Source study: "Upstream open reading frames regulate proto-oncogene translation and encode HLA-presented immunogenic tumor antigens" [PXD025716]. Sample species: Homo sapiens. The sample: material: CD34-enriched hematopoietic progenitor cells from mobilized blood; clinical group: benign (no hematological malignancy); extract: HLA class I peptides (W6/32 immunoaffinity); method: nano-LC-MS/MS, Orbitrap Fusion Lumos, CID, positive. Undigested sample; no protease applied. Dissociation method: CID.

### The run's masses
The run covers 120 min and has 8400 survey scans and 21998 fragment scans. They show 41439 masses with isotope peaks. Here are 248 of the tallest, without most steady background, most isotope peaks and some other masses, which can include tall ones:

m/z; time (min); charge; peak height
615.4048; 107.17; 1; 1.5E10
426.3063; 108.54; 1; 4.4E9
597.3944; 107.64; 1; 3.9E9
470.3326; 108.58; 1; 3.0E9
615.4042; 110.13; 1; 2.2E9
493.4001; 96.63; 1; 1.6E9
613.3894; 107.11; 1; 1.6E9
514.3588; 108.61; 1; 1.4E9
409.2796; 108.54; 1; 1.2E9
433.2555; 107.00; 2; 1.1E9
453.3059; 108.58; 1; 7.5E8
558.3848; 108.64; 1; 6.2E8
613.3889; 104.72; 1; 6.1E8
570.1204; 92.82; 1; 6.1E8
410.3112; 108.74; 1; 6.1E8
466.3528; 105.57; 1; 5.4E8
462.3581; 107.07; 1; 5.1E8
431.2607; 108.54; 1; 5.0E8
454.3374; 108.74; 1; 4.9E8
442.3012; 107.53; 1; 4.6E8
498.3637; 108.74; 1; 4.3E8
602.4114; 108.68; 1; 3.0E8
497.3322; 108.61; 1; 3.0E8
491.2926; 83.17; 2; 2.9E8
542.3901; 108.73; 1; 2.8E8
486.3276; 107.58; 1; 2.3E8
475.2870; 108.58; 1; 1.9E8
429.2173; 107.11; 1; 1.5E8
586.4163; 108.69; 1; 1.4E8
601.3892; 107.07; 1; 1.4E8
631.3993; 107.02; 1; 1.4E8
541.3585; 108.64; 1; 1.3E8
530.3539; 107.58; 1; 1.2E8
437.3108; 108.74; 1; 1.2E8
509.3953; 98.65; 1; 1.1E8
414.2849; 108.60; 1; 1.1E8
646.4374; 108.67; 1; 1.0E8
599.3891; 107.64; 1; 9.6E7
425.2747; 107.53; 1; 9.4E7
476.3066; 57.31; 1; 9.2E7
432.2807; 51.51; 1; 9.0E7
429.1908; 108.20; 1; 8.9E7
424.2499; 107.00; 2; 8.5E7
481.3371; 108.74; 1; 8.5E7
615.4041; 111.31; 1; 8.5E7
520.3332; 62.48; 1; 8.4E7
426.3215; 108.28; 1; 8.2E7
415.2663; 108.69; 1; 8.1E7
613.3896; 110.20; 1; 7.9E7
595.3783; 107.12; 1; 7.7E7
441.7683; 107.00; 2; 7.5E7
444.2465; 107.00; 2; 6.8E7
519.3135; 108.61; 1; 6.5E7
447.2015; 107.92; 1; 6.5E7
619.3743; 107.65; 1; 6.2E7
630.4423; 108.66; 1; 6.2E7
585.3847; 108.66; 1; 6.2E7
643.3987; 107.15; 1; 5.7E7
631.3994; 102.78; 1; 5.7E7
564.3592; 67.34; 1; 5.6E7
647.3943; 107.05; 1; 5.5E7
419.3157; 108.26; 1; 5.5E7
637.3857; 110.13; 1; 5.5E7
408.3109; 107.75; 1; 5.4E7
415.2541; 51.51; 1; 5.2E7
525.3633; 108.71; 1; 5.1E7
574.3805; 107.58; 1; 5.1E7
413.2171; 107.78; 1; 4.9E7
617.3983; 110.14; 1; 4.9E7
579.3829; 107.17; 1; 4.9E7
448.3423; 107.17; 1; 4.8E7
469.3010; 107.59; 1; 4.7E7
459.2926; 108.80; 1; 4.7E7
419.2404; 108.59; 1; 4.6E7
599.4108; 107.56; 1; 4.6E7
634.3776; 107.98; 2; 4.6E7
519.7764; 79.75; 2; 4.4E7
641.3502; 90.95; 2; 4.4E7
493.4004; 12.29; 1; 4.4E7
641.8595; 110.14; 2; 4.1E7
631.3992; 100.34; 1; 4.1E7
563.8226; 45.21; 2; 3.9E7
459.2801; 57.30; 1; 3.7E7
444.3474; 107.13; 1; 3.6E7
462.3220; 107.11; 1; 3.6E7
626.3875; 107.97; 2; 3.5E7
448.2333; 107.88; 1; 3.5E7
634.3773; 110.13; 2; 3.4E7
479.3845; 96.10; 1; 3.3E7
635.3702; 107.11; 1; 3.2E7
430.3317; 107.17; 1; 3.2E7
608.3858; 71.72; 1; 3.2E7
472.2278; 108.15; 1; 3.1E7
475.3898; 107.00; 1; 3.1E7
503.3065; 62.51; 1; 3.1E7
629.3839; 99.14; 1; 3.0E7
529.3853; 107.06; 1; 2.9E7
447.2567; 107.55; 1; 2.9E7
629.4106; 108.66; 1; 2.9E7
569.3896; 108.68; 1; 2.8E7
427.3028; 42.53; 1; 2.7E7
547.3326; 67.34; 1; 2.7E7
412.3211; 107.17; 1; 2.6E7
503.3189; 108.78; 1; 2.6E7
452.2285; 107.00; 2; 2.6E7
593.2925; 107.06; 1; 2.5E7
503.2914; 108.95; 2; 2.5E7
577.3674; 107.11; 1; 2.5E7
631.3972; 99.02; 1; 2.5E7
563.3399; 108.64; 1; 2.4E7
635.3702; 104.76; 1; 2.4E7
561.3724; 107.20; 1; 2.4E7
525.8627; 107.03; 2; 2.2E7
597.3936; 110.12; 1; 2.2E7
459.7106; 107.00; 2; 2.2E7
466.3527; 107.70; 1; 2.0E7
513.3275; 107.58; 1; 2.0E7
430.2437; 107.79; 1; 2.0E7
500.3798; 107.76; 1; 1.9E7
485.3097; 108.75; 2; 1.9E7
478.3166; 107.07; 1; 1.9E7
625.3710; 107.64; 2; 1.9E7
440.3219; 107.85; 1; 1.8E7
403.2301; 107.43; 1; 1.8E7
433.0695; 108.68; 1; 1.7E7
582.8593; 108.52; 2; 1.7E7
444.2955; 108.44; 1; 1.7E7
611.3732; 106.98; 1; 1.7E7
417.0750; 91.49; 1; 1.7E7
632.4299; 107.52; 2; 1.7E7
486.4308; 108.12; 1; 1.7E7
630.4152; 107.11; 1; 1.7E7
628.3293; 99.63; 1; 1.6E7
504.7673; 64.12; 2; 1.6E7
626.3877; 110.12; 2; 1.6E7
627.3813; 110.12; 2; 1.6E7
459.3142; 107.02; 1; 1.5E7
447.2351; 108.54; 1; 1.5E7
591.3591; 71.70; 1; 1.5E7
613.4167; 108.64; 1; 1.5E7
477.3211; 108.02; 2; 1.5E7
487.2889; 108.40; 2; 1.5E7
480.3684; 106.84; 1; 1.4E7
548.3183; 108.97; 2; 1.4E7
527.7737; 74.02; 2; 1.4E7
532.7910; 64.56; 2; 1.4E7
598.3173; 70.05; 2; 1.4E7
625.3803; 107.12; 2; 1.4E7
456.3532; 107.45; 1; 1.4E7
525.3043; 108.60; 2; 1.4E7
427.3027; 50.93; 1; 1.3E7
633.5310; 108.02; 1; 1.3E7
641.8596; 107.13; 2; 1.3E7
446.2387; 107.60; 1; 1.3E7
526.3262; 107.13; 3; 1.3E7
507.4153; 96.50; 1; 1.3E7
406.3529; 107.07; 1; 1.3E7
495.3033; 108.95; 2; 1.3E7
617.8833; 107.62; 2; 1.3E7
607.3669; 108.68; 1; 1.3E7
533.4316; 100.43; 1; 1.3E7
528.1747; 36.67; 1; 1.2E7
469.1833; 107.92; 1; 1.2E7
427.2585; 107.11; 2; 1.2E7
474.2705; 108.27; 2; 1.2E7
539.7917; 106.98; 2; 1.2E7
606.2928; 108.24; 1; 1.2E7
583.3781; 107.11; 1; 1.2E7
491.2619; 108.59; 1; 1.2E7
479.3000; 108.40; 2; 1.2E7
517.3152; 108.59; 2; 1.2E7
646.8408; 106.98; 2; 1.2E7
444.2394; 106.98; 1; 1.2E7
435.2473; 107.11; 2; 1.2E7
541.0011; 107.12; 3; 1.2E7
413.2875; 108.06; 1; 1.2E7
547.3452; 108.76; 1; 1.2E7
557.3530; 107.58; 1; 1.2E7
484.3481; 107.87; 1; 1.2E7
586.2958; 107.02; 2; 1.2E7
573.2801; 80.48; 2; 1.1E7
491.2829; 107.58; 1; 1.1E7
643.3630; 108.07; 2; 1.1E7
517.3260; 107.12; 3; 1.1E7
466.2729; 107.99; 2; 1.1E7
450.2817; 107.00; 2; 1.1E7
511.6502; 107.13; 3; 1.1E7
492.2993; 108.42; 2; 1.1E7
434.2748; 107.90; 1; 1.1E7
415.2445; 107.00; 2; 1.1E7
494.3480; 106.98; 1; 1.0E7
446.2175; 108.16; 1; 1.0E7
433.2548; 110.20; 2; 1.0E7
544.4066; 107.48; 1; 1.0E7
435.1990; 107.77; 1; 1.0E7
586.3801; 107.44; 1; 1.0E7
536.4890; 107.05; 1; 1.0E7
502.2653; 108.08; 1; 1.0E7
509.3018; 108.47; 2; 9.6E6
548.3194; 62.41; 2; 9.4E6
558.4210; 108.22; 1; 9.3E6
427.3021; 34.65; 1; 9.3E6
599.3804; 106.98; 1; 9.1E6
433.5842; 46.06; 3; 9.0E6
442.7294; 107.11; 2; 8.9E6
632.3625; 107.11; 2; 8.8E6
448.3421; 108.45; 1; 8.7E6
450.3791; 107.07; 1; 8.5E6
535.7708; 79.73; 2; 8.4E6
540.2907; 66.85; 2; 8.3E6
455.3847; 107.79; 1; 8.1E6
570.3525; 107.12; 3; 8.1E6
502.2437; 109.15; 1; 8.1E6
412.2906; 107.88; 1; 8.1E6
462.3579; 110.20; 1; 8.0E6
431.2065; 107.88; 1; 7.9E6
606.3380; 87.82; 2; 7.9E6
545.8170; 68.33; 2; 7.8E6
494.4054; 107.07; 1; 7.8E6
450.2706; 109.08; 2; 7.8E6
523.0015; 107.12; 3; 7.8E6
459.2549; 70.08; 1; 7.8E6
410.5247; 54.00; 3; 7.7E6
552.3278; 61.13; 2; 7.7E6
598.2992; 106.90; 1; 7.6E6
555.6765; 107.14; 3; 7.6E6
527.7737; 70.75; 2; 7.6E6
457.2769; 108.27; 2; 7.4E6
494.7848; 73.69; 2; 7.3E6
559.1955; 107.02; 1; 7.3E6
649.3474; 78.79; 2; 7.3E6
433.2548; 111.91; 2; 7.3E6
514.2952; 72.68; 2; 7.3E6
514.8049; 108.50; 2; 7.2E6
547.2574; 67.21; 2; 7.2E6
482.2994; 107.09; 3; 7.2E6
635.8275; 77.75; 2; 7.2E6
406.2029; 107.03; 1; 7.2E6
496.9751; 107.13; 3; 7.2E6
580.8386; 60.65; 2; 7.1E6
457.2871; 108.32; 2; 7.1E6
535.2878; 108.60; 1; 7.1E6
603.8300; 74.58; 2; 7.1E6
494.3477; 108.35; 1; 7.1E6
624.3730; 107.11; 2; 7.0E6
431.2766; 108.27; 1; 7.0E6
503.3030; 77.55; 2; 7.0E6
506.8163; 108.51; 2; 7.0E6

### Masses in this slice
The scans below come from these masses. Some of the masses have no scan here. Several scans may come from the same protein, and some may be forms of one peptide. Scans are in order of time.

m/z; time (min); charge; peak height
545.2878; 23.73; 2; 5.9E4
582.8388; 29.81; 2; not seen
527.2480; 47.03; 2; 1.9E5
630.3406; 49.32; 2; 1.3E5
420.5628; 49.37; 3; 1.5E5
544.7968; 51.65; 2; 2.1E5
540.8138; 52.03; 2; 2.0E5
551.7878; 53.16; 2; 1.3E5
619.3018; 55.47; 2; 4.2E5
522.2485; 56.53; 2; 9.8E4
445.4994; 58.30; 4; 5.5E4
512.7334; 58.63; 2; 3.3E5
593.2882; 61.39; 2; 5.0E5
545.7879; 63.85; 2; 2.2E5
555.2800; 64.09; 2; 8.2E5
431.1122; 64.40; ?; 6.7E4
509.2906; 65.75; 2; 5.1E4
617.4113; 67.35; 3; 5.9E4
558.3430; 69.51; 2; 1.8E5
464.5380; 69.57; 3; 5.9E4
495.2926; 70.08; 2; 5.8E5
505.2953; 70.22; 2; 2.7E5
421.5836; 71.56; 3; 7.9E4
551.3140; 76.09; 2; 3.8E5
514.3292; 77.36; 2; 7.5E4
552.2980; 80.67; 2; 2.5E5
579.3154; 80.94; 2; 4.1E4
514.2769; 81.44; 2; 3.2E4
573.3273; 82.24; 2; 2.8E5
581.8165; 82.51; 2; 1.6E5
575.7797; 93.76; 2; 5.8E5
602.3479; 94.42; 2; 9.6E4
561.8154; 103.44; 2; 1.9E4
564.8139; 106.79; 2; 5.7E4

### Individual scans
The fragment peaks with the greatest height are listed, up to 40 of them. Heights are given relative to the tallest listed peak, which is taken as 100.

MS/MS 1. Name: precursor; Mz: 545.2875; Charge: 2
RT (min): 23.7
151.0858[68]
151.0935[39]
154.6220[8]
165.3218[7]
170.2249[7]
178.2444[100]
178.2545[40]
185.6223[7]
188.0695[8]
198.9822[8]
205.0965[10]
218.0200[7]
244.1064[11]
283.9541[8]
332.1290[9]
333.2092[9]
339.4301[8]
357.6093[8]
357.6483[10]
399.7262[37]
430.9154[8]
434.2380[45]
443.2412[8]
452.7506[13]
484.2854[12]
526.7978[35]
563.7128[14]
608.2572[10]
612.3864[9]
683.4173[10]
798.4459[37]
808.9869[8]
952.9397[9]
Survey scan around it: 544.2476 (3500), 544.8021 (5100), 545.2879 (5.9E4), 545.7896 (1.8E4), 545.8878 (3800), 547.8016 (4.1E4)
Explained peaks: 205.10 -> y1 +W, 484.29 -> b4, 612.39 -> b5 +K, 683.42 -> b6 +A, 798.45 -> b7 +D, 399.73 -> b7++, 443.24 -> b8++ +S, 333.21 -> b6-H2O++, 434.24 -> b8-H2O++
Peptide call: RVVEKADSW
Certainty: 0.99
Protein: Cell cycle and apoptosis regulator protein 2 (CCAR2, Q8N163)

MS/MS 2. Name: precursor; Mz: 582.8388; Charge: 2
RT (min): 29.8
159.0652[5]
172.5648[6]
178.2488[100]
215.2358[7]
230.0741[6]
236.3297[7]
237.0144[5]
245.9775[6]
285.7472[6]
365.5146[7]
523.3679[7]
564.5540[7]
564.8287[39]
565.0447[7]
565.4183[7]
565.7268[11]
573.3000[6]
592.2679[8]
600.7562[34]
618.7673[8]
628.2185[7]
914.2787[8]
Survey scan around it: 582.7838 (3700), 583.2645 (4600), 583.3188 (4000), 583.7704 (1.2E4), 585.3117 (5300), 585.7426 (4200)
Explained peaks: no assignments
Peptide call: no peptide assigned

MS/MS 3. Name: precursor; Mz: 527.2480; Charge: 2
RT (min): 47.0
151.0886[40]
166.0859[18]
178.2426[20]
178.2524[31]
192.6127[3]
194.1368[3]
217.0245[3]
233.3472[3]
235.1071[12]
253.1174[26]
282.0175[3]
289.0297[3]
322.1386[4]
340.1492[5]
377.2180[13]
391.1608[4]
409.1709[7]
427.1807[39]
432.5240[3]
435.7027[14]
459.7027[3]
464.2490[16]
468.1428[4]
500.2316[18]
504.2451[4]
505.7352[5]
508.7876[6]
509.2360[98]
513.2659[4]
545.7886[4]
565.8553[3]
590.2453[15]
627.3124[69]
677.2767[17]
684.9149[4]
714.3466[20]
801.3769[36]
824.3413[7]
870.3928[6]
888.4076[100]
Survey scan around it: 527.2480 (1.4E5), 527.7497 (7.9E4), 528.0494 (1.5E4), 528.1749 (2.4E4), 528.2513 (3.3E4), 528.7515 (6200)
Explained peaks: 166.09 -> y1 +F, 253.12 -> y2 +S, 340.15 -> y3 +S, 427.18 -> y4 +S, 590.25 -> y5 +Y, 677.28 -> y6 +S, 824.34 -> y7 +F, 377.22 -> b3 +KTF, 464.25 -> b4 +S, 627.31 -> b5 +Y, 714.35 -> b6 +S, 801.38 -> b7 +S, 888.41 -> b8 +S, 235.11 -> y2-H2O, 322.14 -> y3-H2O, 409.17 -> y4-H2O, 870.39 -> b8-H2O, 435.70 -> b8-H2O++
Peptide call: KTFSYSSSF
Certainty: 0.99
Protein: Zinc finger protein 564 (ZNF564, Q8TBZ8)

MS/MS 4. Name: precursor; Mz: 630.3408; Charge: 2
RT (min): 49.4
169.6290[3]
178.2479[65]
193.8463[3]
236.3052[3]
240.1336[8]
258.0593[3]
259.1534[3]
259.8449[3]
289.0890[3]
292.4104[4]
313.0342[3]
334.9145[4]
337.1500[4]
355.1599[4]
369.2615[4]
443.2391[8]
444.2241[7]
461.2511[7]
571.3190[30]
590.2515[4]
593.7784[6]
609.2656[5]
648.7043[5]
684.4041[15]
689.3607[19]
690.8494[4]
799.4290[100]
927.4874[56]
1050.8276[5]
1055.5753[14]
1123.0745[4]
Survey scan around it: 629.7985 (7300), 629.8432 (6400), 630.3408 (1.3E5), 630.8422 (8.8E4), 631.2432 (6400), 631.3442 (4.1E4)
Explained peaks: 461.25 -> y3 +QKW, 689.36 -> y5 +LD, 369.26 -> b3 +RVL, 571.32 -> b5 +SD, 684.40 -> b6 +L, 799.43 -> b7 +D, 927.49 -> b8 +Q, 1055.58 -> b9 +K, 443.24 -> y3-H2O, 444.22 -> y3-NH3
Peptide call: RVLSDLDQKW
Certainty: 0.99
Protein: Tyrosine-protein phosphatase non-receptor type 23 (PTPN23, Q9H3S7)

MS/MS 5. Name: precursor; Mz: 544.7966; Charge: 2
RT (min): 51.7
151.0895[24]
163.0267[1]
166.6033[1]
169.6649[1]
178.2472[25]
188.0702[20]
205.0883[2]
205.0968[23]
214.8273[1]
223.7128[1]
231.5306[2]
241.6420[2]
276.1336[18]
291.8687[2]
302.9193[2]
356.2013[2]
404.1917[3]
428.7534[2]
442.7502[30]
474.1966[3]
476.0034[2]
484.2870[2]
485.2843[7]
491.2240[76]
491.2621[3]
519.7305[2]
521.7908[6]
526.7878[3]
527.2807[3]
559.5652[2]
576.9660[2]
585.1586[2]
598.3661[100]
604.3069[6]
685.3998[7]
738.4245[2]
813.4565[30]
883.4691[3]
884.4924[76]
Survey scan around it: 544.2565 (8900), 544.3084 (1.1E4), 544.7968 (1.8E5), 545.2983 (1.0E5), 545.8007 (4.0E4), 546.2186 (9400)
Explained peaks: 205.10 -> y1 +W, 276.13 -> y2 +A, 404.19 -> y3 +Q, 491.22 -> y4 +S, 604.31 -> y5 +I, 485.28 -> b4, 598.37 -> b5 +I, 685.40 -> b6 +S, 813.46 -> b7 +Q, 884.49 -> b8 +A, 442.75 -> b8++, 474.20 -> y4-NH3
Peptide call: RSQLISQAW
Certainty: 0.99
Protein: Gamma-tubulin complex component 6 (TUBGCP6, Q96RT7)

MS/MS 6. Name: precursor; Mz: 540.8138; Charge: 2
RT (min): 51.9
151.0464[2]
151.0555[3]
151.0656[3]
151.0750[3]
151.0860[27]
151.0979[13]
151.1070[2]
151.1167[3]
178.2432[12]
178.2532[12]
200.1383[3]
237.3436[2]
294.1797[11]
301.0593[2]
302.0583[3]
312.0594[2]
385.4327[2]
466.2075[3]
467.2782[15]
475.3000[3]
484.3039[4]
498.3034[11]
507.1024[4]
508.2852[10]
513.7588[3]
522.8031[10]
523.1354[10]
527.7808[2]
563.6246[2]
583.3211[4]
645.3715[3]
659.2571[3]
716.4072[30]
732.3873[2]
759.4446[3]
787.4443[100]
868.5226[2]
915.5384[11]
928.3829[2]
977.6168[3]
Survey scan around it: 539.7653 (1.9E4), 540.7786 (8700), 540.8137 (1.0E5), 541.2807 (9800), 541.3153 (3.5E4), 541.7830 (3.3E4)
Explained peaks: 294.18 -> y2 +KF, 583.32 -> y5 +FAA, 498.30 -> b4, 645.37 -> b5 +F, 716.41 -> b6 +A, 787.44 -> b7 +A, 915.54 -> b8 +K, 759.44 -> a7, 200.14 -> int(AK)
Peptide call: RVIEFAAKF
Certainty: 0.99
Protein: Condensin complex subunit 3 (NCAPG, Q9BPX3)

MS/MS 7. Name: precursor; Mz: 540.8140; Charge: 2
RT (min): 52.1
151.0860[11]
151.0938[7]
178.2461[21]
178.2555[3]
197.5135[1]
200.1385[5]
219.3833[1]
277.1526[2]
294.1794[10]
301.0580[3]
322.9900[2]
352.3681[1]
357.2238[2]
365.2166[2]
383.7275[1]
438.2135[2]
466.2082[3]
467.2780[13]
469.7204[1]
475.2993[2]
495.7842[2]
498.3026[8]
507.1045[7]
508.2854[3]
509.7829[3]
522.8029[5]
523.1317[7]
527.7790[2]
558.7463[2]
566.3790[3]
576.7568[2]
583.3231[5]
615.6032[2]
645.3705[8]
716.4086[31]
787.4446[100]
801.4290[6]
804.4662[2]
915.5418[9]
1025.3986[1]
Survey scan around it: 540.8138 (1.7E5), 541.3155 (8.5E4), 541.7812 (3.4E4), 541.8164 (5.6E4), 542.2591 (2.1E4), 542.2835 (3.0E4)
The same precursor as scan 6 and at about the same time. The peaks in common include that scan's b4, b5, b6, b7, b8, y2 and y5.
Explained peaks: 294.18 -> y2 +KF, 365.22 -> y3 +A, 583.32 -> y5 +FA, 498.30 -> b4, 645.37 -> b5 +F, 716.41 -> b6 +A, 787.44 -> b7 +A, 915.54 -> b8 +K, 277.15 -> y2-NH3, 200.14 -> int(AK)
Peptide call: RVIEFAAKF
Certainty: 0.99
Protein: Condensin complex subunit 3 (NCAPG, Q9BPX3)

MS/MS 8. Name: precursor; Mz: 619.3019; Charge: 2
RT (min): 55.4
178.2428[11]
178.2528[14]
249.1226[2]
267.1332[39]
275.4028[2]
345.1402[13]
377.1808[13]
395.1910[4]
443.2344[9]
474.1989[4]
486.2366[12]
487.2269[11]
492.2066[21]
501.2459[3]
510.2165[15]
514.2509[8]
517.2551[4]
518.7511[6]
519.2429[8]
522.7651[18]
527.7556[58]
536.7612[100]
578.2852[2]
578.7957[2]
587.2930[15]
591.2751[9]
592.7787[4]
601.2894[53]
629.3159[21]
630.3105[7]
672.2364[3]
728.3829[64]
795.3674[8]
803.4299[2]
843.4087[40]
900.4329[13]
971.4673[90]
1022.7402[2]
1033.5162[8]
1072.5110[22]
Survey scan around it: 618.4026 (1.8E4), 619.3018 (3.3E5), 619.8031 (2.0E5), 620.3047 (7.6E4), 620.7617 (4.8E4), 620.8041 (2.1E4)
Explained peaks: 267.13 -> y2 +TF, 395.19 -> y4 +GA, 510.22 -> y5 +D, 795.37 -> y7 +WV, 443.23 -> b4, 629.32 -> b5 +W, 728.38 -> b6 +V, 843.41 -> b7 +D, 900.43 -> b8 +G, 971.47 -> b9 +A, 486.24 -> b9++, 1072.51 -> b10 +T, 536.76 -> b10++, 249.12 -> y2-H2O, 377.18 -> y4-H2O, 492.21 -> y5-H2O, 591.28 -> y6-H2O, 527.76 -> b10-H2O++, 345.14 -> int(DGAT)
Peptide call: RTGQWVDGATF
Certainty: 0.99
Protein: C-type lectin domain family 2 member B (CLEC2B, Q92478)

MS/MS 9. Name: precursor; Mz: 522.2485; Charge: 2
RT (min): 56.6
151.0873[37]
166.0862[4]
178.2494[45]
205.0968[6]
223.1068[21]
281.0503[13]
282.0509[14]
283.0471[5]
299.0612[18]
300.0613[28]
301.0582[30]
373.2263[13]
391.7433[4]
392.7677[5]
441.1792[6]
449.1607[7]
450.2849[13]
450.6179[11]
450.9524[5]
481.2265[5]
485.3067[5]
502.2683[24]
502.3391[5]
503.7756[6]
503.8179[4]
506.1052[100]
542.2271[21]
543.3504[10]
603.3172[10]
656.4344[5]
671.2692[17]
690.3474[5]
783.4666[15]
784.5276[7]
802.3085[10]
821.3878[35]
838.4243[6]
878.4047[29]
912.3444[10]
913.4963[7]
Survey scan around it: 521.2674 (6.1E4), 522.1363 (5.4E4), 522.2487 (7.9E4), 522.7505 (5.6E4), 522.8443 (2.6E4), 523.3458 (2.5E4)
Explained peaks: 166.09 -> y1 +F, 223.11 -> y2 +G, 441.18 -> y4 +SM, 542.23 -> y5 +T, 671.27 -> y6 +E, 802.31 -> y7 +M, 373.23 -> b3 +KLM, 502.27 -> b4 +E, 603.32 -> b5 +T, 690.35 -> b6 +S, 821.39 -> b7 +M, 878.40 -> b8 +G, 205.10 -> y2-H2O
Peptide call: KLMETSMGF
Certainty: 0.99
Protein: MAX gene-associated protein (MGA, Q8IWI9)
Looks chimeric with: FLKIKPVSL (2+), giving 502.34 -> b4, 543.35 -> y5, 656.43 -> y6, 784.53 -> y7

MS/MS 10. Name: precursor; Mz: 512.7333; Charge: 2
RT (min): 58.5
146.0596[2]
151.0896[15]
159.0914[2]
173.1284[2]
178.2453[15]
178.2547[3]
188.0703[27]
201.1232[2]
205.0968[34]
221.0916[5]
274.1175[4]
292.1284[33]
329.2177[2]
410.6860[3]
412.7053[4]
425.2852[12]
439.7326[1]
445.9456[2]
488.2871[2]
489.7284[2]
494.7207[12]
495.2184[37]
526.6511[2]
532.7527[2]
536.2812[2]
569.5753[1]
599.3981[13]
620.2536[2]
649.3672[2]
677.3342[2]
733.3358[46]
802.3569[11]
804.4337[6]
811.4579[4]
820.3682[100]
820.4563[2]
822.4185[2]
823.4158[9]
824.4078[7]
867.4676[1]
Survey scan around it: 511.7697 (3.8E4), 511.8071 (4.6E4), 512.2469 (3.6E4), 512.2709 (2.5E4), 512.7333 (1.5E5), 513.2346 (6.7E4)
Explained peaks: 205.10 -> y1 +W, 292.13 -> b3 +FSG, 733.34 -> b7, 820.37 -> b8 +S, 410.69 -> b8++, 274.12 -> b3-H2O, 802.36 -> b8-H2O, 159.09 -> Imm-W
Peptide call: FSGGRNNSW
Certainty: 0.90
Protein: Uncharacterized protein CXorf58 (CXorf58, Q96LI9)

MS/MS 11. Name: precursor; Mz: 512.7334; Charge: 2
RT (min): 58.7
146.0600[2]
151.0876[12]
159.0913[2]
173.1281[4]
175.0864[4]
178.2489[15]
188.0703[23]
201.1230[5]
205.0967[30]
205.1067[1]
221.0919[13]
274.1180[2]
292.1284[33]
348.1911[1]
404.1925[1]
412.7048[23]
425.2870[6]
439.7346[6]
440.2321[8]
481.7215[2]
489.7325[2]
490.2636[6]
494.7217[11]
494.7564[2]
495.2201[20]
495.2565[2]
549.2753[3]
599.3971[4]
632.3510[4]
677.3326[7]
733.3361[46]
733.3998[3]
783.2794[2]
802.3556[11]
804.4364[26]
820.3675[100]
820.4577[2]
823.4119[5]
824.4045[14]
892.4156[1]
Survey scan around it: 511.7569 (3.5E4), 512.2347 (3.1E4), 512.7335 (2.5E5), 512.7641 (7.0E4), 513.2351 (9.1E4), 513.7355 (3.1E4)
The same precursor as scan 10 and at about the same time. Recurring here: scan 10's b3, b7, b8 and y1.
Explained peaks: 205.10 -> y1 +W, 292.13 -> b3 +FSG, 733.34 -> b7, 820.37 -> b8 +S, 274.12 -> b3-H2O, 802.36 -> b8-H2O, 159.09 -> Imm-W
Peptide call: FSGGRNNSW
Certainty: 0.90
Protein: Uncharacterized protein CXorf58 (CXorf58, Q96LI9)

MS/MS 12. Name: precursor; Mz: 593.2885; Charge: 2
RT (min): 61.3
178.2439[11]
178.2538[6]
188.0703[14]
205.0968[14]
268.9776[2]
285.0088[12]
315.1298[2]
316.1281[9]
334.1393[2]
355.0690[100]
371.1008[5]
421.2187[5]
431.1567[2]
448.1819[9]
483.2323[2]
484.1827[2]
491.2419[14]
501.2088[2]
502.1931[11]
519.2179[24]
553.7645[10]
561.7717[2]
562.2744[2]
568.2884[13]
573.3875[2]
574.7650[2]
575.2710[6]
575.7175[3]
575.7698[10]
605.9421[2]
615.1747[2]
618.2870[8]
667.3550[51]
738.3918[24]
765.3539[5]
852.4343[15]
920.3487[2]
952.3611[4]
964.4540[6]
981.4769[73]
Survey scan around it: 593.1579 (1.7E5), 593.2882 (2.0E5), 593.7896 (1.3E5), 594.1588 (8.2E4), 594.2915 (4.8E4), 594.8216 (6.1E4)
Explained peaks: 205.10 -> y1 +W, 334.14 -> y2 +E, 448.18 -> y3 +N, 519.22 -> y4 +A, 618.29 -> y5 +V, 765.35 -> y6 +F, 421.22 -> b3 +RTY, 568.29 -> b4 +F, 667.36 -> b5 +V, 738.39 -> b6 +A, 852.43 -> b7 +N, 981.48 -> b8 +E, 491.24 -> b8++, 316.13 -> y2-H2O, 431.16 -> y3-NH3, 501.21 -> y4-H2O, 502.19 -> y4-NH3, 964.45 -> b8-NH3, 315.13 -> int(ANE)
Peptide call: RTYFVANEW
Certainty: 0.99
Protein: Meckelin (TMEM67, Q5HYA8)

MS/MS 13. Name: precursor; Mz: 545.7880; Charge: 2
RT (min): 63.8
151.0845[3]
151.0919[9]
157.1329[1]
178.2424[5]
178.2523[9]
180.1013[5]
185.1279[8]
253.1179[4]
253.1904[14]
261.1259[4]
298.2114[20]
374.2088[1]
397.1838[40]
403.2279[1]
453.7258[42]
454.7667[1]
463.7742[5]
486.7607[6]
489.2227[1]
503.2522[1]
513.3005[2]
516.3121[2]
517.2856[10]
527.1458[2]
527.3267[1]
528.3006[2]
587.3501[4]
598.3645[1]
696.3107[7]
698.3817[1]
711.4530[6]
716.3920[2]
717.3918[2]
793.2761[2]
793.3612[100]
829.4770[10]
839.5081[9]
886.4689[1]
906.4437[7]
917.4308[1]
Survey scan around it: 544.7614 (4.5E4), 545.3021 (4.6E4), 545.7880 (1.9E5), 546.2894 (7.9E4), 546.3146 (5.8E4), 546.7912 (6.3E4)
Explained peaks: 696.31 -> y6, 793.36 -> y7 +P, 397.18 -> y7++, 906.44 -> y8 +L, 453.73 -> y8++, 185.13 -> b2 +LA, 298.21 -> b3 +L, 886.47 -> b9, 157.13 -> a2
Peptide call: LALPPGAEHW
Certainty: 0.90
Protein: Actin nucleation-promoting factor WAS (WAS, P42768)

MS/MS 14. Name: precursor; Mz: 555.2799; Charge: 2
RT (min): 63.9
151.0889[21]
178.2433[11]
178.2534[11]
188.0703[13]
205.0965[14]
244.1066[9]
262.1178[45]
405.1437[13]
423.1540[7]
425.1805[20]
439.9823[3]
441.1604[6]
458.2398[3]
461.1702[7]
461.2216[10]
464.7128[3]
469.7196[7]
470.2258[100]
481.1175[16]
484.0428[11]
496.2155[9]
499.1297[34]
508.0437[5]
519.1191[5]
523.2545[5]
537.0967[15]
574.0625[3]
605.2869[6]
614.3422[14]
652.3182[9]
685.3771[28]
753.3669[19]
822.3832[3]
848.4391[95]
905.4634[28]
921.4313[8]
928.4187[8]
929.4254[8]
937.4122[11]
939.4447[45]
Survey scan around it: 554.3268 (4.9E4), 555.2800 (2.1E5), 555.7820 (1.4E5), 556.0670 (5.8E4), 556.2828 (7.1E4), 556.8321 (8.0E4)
Explained peaks: 205.10 -> y1 +W, 262.12 -> y2 +G, 425.18 -> y3 +Y, 496.22 -> y4 +A, 652.32 -> y5 +R, 753.37 -> y6 +T, 939.44 -> y7 +W, 470.23 -> y7++, 458.24 -> b4, 614.34 -> b5 +R, 685.38 -> b6 +A, 848.44 -> b7 +Y, 905.46 -> b8 +G, 244.11 -> y2-H2O, 921.43 -> y7-H2O, 461.22 -> y7-H2O++
Peptide call: AVWTRAYGW
Certainty: 0.99
Protein: Focadhesin (FOCAD, Q5VW36)

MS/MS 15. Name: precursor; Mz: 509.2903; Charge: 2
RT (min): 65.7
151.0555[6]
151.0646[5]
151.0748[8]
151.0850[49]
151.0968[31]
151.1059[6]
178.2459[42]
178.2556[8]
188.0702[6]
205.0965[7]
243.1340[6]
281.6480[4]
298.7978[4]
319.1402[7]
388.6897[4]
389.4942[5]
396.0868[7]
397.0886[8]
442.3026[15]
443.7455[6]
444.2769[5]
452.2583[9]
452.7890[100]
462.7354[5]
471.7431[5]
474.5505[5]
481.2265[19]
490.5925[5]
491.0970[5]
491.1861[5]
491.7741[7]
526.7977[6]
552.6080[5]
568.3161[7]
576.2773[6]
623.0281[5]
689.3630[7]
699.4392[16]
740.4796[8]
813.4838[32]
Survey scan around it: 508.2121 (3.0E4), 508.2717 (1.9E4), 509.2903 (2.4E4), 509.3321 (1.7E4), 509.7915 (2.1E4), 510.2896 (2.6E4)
Explained peaks: 205.10 -> y1 +W, 319.14 -> y2 +N, 576.28 -> y5 +GSI, 689.36 -> y6 +L, 442.30 -> b4, 699.44 -> b7 +GSI, 813.48 -> b8 +N
Peptide call: KTVLGSINW
Certainty: 0.99
Protein: Chromodomain-helicase-DNA-binding protein 2 (CHD2, O14647)

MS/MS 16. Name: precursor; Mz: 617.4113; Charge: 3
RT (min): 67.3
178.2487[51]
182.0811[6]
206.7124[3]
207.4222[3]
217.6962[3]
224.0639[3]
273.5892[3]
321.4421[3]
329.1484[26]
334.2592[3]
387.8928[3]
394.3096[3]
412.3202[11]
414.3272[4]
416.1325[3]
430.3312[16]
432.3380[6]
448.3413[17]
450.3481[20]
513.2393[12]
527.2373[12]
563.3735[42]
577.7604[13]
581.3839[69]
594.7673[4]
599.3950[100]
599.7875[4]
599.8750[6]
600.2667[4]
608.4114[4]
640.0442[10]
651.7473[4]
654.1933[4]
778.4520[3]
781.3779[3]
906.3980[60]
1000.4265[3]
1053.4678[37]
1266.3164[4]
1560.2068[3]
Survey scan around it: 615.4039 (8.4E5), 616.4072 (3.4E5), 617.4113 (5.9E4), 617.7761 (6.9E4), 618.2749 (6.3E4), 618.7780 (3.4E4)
Explained peaks: no assignments
Peptide call: no peptide assigned

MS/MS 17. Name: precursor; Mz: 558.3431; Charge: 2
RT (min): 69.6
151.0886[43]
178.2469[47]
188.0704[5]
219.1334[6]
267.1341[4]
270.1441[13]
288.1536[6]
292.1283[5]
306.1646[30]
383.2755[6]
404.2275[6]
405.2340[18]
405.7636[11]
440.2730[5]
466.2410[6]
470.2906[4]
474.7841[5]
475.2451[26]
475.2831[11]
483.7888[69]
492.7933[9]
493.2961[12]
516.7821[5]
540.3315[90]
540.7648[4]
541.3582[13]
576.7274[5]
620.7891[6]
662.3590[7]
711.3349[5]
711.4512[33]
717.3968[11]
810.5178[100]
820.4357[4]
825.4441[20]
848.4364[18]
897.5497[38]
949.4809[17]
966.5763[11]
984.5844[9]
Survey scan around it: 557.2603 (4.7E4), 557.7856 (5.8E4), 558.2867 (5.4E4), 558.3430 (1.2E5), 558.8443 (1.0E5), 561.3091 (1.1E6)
Explained peaks: 219.13 -> y2 +SI, 306.16 -> y3 +S, 405.23 -> y4 +V, 383.28 -> b3 +RLI, 711.45 -> b6 +SQI, 810.52 -> b7 +V, 405.76 -> b7++, 897.55 -> b8 +S, 984.58 -> b9 +S, 492.79 -> b9++, 288.15 -> y3-H2O, 440.27 -> b8-H2O++, 966.58 -> b9-H2O, 483.79 -> b9-H2O++
Peptide call: RLISQIVSSI
Certainty: 0.99
Protein: Tubulin alpha-1B chain (TUBA1B, P68363) (or a close relative)
Looks chimeric with: KQFPTAFEF (2+), giving 404.23 -> b3, 711.33 -> y6, 820.44 -> b7, 949.48 -> b8

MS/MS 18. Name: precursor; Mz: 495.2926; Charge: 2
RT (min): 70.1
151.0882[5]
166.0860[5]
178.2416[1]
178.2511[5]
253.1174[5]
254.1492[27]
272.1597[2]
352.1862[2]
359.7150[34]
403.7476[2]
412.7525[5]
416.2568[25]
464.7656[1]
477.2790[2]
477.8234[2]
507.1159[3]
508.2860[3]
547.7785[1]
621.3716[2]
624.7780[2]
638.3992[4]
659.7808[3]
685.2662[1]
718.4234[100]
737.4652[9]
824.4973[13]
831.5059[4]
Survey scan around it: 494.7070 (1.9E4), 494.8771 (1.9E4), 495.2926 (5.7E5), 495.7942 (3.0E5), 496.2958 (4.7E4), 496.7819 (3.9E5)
Explained peaks: 166.09 -> y1 +F, 253.12 -> y2 +S, 352.19 -> y3 +V, 508.29 -> y4 +R, 621.37 -> y5 +L, 718.42 -> y6 +P, 359.72 -> y6++, 831.51 -> y7 +L, 416.26 -> y7++, 272.16 -> b3 +ASL, 638.40 -> b6 +PLR, 737.47 -> b7 +V, 824.50 -> b8 +S, 412.75 -> b8++, 254.15 -> b3-H2O, 403.75 -> b8-H2O++
Peptide call: ASLPLRVSF
Certainty: 0.99
Protein: Putative lipid scramblase CLPTM1 (CLPTM1, O96005)

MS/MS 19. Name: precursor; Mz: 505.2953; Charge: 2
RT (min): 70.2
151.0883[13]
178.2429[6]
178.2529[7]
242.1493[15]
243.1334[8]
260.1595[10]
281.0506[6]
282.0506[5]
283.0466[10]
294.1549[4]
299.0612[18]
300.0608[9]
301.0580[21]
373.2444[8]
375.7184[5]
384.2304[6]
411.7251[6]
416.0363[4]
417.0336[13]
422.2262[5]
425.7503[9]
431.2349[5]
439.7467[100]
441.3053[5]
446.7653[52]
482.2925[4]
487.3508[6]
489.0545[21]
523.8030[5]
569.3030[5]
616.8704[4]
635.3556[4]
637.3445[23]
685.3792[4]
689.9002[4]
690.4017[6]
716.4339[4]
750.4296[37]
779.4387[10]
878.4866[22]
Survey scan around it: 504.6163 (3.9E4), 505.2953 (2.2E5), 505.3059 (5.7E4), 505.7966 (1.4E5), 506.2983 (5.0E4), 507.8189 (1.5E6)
Explained peaks: 260.16 -> y2 +QL, 373.24 -> y3 +I, 716.43 -> y6 +PFV, 294.15 -> b3 +VGH, 637.34 -> b6 +PFV, 750.43 -> b7 +I, 375.72 -> b7++, 878.49 -> b8 +Q, 439.75 -> b8++, 242.15 -> y2-H2O, 243.13 -> y2-NH3, 431.23 -> b8-NH3++
Peptide call: VGHPFVIQL
Certainty: 0.99
Protein: Exportin-1 (XPO1, O14980)

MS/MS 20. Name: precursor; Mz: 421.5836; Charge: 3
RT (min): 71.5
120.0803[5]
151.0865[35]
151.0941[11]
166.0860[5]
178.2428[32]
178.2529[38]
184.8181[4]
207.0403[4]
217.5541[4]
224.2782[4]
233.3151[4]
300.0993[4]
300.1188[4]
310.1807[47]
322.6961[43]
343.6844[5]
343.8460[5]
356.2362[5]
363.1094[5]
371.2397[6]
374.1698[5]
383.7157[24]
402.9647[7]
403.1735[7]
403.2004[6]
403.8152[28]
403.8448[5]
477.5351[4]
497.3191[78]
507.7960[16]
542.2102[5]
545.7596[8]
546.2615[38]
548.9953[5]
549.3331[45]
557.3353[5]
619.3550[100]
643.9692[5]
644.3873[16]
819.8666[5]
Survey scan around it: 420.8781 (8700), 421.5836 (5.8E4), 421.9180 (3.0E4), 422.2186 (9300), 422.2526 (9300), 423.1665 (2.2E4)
Explained peaks: 166.09 -> y1 +F, 619.36 -> y5, 310.18 -> y5++, 383.72 -> y6++ +F, 497.32 -> b5, 644.39 -> b6 +F, 322.70 -> b6++, 549.33 -> b10++, 120.08 -> b2-NH3++
Peptide call: RVAGIFPRLSF
Certainty: 0.90
Protein: Putative lipid scramblase CLPTM1 (CLPTM1, O96005)

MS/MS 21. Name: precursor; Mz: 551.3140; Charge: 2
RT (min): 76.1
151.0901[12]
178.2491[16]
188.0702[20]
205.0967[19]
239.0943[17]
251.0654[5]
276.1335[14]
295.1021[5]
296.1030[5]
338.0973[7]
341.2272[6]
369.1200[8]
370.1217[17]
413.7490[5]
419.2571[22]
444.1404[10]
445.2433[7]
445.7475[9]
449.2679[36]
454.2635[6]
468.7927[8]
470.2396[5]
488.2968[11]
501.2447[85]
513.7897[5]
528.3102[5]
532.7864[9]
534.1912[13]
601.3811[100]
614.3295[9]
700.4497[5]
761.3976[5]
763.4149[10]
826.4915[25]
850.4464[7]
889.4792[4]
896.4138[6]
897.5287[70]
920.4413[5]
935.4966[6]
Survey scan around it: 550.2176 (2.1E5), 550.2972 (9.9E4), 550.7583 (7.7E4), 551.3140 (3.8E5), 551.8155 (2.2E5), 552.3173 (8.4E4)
Explained peaks: 205.10 -> y1 +W, 276.13 -> y2 +A, 501.24 -> y4 +PQ, 614.33 -> y5 +L, 761.40 -> y6 +F, 341.23 -> b3 +RAI, 488.30 -> b4 +F, 601.38 -> b5 +L, 826.49 -> b7 +PQ, 413.75 -> b7++, 897.53 -> b8 +A, 449.27 -> b8++
Peptide call: RAIFLPQAW
Certainty: 0.99
Protein: Focadhesin (FOCAD, Q5VW36)

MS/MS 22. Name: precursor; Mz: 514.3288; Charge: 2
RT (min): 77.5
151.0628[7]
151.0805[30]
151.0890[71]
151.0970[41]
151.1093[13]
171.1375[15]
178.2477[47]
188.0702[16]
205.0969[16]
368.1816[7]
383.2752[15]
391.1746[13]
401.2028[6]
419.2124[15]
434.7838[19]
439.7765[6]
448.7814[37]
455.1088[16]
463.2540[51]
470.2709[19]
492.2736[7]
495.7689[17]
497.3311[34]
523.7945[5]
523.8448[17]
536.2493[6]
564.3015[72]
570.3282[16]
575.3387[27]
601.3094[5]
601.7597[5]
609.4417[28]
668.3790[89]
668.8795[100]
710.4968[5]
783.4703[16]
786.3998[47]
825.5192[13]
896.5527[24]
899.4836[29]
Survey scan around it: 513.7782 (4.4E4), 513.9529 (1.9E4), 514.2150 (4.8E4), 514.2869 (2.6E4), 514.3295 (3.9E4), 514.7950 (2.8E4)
Explained peaks: 419.21 -> y4, 383.28 -> b3 +LLR, 609.44 -> b5 +IL, 710.50 -> b6 +T, 825.52 -> b7 +D, 896.55 -> b8 +A, 448.78 -> b8++, 401.20 -> y4-H2O, 783.47 -> y7-H2O, 439.78 -> b8-H2O++
Peptide call: LLRILTDAL
Certainty: 0.99
Protein: Uroporphyrinogen decarboxylase (UROD, P06132)

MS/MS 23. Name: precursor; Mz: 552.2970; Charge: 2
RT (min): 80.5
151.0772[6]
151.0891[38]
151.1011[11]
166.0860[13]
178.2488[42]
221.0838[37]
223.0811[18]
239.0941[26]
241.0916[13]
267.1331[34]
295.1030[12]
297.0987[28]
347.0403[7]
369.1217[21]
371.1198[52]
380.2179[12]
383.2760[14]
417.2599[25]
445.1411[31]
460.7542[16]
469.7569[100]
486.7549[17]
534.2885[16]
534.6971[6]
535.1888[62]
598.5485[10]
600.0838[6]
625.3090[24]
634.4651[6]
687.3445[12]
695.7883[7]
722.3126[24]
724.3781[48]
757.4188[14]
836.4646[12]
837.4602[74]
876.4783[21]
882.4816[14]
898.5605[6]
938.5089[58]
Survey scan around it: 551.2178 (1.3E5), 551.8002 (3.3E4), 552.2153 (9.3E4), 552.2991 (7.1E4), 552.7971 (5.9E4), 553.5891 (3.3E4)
Explained peaks: 166.09 -> y1 +F, 267.13 -> y2 +T, 380.22 -> y3 +L, 625.31 -> b5, 724.38 -> b6 +V, 837.46 -> b7 +L, 938.51 -> b8 +T, 469.76 -> b8++, 460.75 -> b8-H2O++
Peptide call: RTYGFVLTF
Certainty: 0.95
Protein: DENN domain-containing protein 5B (DENND5B, Q6ZUT9)

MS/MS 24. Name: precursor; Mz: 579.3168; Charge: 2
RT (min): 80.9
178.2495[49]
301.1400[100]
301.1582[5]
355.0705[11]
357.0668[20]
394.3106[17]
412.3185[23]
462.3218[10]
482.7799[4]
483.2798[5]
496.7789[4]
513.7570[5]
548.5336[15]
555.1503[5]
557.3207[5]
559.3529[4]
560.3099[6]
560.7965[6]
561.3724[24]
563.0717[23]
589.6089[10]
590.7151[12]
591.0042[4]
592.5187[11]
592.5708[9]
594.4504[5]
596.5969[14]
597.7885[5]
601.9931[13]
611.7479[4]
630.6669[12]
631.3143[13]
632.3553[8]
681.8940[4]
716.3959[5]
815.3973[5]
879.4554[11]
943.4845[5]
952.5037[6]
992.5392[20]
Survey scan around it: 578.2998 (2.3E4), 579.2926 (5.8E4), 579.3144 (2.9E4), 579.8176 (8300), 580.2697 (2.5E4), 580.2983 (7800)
Explained peaks: 815.40 -> y6, 943.48 -> y7 +K, 716.40 -> b6, 879.46 -> b7 +Y, 992.54 -> b8 +L, 496.78 -> b8++
Peptide call: LTKPFEYLF
Certainty: 0.90
Protein: DNA-directed RNA polymerase I subunit RPA2 (POLR1B, Q9H9Y6)

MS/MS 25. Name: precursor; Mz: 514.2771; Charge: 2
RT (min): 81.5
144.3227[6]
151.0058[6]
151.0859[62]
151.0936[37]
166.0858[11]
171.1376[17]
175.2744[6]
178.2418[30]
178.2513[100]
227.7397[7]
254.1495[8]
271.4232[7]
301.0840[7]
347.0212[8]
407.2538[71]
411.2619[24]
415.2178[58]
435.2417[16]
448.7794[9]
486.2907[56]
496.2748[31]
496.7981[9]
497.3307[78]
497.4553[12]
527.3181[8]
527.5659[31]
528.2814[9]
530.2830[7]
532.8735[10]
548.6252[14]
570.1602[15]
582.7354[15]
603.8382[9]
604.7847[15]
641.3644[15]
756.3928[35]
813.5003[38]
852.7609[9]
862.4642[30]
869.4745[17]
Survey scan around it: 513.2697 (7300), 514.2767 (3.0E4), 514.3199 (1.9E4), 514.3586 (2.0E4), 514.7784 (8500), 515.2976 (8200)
Explained peaks: 166.09 -> y1 +F, 528.28 -> y4 +KSF, 641.36 -> y5 +I, 756.39 -> y6 +D, 869.47 -> y7 +L, 435.24 -> y7++, 862.46 -> b8, 254.15 -> b3-H2O
Peptide call: ASLDIKSFF
Certainty: 0.90
Protein: SEC14-like protein 1 (SEC14L1, Q92503)

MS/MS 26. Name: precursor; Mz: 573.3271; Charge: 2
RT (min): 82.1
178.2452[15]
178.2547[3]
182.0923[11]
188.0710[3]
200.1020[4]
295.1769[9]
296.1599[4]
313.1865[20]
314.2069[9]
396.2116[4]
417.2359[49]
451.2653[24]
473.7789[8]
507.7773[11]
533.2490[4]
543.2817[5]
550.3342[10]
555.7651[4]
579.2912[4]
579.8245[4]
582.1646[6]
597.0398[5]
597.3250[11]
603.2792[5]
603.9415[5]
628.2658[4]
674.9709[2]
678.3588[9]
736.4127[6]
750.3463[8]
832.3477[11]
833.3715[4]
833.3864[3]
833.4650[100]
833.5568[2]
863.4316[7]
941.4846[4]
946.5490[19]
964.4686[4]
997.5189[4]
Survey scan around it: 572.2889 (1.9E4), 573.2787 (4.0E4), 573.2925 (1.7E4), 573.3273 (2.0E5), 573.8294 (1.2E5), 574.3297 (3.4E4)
Explained peaks: 451.27 -> y3 +RYI, 550.33 -> y4 +V, 736.41 -> y5 +W, 833.47 -> y6 +P, 417.24 -> y6++, 946.55 -> y7 +L, 473.78 -> y7++, 200.10 -> b2 +QA, 313.19 -> b3 +L, 507.78 -> b8++, 182.09 -> b2-H2O, 295.18 -> b3-H2O, 296.16 -> b3-NH3, 579.29 -> b5-NH3, 678.36 -> b6-NH3, 997.52 -> b8-NH3
Peptide call: QALPWVRYI
Certainty: 0.99
Protein: AP-1 complex subunit mu-2 (AP1M2, Q9Y6Q5) (or a close relative)
Looks chimeric with: YVDPQFLTY (2+), giving 396.21 -> y3, 543.28 -> y4, 603.28 -> b5, 750.35 -> b6, 863.43 -> b7

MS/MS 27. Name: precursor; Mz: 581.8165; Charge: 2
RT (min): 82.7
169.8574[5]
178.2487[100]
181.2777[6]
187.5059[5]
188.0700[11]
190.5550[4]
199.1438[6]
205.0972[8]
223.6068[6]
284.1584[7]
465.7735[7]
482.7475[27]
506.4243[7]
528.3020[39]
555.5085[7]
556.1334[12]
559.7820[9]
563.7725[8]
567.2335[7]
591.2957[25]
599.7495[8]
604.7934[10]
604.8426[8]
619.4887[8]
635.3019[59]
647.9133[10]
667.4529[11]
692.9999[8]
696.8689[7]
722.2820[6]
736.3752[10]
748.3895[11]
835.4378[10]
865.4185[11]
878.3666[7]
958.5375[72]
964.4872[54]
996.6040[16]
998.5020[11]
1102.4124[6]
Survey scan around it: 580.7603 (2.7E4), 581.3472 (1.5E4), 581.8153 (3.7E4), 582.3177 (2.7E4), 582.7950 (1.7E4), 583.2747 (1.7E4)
Explained peaks: 205.10 -> y1 +W, 736.38 -> y5, 865.42 -> y6 +E, 964.49 -> y7 +V, 482.75 -> y7++, 199.14 -> b2 +VV, 958.54 -> b8
Peptide call: VVVEFRDLW
Certainty: 0.99
Protein: Protein arginine N-methyltransferase 7 (PRMT7, Q9NVM4)

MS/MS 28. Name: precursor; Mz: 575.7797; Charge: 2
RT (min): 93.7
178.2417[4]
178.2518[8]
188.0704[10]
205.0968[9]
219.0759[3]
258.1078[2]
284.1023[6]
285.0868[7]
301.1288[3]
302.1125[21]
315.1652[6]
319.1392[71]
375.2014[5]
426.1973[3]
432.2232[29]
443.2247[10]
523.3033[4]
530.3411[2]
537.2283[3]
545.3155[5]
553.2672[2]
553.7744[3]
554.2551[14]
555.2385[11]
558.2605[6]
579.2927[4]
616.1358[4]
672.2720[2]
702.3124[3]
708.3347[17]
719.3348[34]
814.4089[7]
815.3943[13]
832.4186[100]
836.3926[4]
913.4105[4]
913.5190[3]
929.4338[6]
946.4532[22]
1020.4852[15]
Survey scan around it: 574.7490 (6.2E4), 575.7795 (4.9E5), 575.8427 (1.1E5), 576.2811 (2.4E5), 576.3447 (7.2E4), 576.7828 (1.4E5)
Explained peaks: 205.10 -> y1 +W, 319.14 -> y2 +N, 432.22 -> y3 +I, 579.29 -> y4 +F, 708.33 -> y5 +E, 836.39 -> y6 +Q, 315.17 -> b3 +NSL, 443.22 -> b4 +Q, 719.33 -> b6 +EF, 832.42 -> b7 +I, 946.45 -> b8 +N, 301.13 -> y2-H2O, 302.11 -> y2-NH3, 426.20 -> b4-NH3, 554.26 -> b5-H2O, 555.24 -> b5-NH3, 702.31 -> b6-NH3, 814.41 -> b7-H2O, 815.39 -> b7-NH3, 929.43 -> b8-NH3, 258.11 -> int(QE), 375.20 -> int(FIN)
Peptide call: NSLQEFINW
Certainty: 0.99
Protein: Microtubule-actin cross-linking factor 1, isoforms 1/2/3/4/5 (MACF1, Q9UPN3)

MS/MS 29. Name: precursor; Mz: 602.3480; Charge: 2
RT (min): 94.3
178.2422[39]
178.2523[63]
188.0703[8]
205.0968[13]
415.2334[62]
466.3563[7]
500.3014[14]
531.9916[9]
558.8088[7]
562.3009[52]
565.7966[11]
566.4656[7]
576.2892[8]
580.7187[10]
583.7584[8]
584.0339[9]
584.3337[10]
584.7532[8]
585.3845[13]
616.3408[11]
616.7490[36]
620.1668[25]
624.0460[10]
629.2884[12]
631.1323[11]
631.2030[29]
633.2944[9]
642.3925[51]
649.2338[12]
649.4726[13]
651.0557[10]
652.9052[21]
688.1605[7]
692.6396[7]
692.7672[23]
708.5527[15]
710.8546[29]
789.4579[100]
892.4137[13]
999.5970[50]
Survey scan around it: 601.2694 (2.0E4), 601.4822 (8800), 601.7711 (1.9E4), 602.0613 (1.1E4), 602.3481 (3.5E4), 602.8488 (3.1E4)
Explained peaks: 205.10 -> y1 +W, 415.23 -> y3 +PL, 562.30 -> y4 +F, 642.39 -> b6, 789.46 -> b7 +F, 999.60 -> b9 +PL, 500.30 -> b9++
Peptide call: TTRLGIFPLW
Certainty: 0.90
Protein: Ceramide synthase 6 (CERS6, Q6ZMG9)

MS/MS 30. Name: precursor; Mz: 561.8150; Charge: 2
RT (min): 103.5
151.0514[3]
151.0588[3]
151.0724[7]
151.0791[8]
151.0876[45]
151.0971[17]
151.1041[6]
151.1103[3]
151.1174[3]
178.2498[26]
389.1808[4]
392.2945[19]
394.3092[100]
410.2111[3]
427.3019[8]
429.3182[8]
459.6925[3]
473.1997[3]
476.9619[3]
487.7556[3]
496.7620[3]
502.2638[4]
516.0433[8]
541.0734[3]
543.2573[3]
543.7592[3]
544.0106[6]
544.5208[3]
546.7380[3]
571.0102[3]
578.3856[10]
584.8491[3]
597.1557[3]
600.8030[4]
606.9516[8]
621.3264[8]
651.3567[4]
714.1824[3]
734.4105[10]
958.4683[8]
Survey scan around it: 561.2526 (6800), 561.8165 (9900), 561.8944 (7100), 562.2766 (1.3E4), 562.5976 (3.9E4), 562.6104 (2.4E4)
Explained peaks: 410.21 -> y3 +MLF, 651.36 -> y6 +AGL
Peptide call: VVSSVAGLMLF
Certainty: 0.60
Protein: Cas scaffolding protein family member 4 (CASS4, Q9NQ75), if the peptide is right

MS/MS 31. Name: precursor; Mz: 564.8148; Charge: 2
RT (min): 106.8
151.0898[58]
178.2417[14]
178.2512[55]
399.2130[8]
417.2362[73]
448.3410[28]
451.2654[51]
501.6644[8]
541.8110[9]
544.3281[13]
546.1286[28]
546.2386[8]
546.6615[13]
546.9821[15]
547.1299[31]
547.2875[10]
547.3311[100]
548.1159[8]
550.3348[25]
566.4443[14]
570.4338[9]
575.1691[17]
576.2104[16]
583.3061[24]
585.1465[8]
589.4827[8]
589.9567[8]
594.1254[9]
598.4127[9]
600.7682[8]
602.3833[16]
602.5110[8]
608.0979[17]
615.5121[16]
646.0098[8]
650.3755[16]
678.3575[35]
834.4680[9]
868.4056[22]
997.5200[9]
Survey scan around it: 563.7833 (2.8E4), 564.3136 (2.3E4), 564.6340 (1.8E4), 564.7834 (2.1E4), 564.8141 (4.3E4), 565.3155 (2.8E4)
Relative to scan 26, this peptide measures about 17.02 Da lighter. Recurring here: scan 26's y3, y4 and y6++.
Explained peaks: 451.27 -> y3 +RYI, 550.33 -> y4 +V, 417.24 -> y6++ +PW, 678.36 -> b6, 834.47 -> b7 +R, 997.52 -> b8 +Y
Peptide call: [-17.0265]-QALPWVRYI
Certainty: 0.95
Protein: AP-1 complex subunit mu-2 (AP1M2, Q9Y6Q5) (or a close relative)

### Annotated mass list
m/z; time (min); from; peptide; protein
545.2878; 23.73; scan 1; RVVEKADSW; CCAR2
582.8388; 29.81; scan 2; unlabelled; -
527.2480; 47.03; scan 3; KTFSYSSSF; ZNF564
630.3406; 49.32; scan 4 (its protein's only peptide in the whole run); RVLSDLDQKW; PTPN23 (rests on one peptide)
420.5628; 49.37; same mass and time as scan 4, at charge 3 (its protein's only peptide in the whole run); RVLSDLDQKW; PTPN23 (rests on one peptide)
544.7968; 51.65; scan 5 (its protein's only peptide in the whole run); RSQLISQAW; TUBGCP6 (rests on one peptide)
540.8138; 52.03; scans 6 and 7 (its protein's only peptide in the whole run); RVIEFAAKF; NCAPG (rests on one peptide)
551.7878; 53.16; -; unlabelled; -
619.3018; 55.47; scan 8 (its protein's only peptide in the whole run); RTGQWVDGATF; CLEC2B (rests on one peptide)
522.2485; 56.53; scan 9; KLMETSMGF; MGA
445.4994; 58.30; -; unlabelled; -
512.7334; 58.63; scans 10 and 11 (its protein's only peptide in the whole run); FSGGRNNSW; CXorf58 (rests on one peptide)
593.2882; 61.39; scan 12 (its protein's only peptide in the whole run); RTYFVANEW; TMEM67 (rests on one peptide)
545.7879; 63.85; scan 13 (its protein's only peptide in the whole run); LALPPGAEHW; WAS (rests on one peptide)
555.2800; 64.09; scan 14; AVWTRAYGW; FOCAD
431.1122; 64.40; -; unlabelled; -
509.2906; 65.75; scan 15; KTVLGSINW; CHD2
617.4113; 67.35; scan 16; unlabelled; -
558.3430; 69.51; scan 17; RLISQIVSSI; TUBA1B (or a close relative)
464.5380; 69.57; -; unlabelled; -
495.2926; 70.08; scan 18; ASLPLRVSF; CLPTM1
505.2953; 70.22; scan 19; VGHPFVIQL; XPO1
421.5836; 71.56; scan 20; RVAGIFPRLSF; CLPTM1
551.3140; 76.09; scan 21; RAIFLPQAW; FOCAD
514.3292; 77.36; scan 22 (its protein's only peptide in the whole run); LLRILTDAL; UROD (rests on one peptide)
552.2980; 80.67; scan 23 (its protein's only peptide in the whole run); RTYGFVLTF; DENND5B (rests on one peptide)
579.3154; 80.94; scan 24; LTKPFEYLF; POLR1B
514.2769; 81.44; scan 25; ASLDIKSFF; SEC14L1
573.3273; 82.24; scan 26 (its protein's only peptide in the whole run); QALPWVRYI; AP1M2 (or a close relative) (rests on one peptide)
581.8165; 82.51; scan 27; VVVEFRDLW; PRMT7
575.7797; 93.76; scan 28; NSLQEFINW; MACF1
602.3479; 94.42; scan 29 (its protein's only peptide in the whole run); TTRLGIFPLW; CERS6 (rests on one peptide)
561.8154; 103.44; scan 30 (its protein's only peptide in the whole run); VVSSVAGLMLF (uncertain); CASS4, if the peptide is right (rests on one peptide)
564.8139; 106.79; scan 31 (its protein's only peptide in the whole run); [-17.0265]-QALPWVRYI; AP1M2 (or a close relative) (rests on one peptide)

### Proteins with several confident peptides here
- Scans 14 and 21: 2 peptides of Focadhesin (FOCAD, Q5VW36). These scans cover residues 885-893 and 1793-1801 of its 1801 residues.
- Scans 18 and 20: 2 peptides of Putative lipid scramblase CLPTM1 (CLPTM1, O96005). These scans cover residues 299-307 and 447-457 of its 669 residues.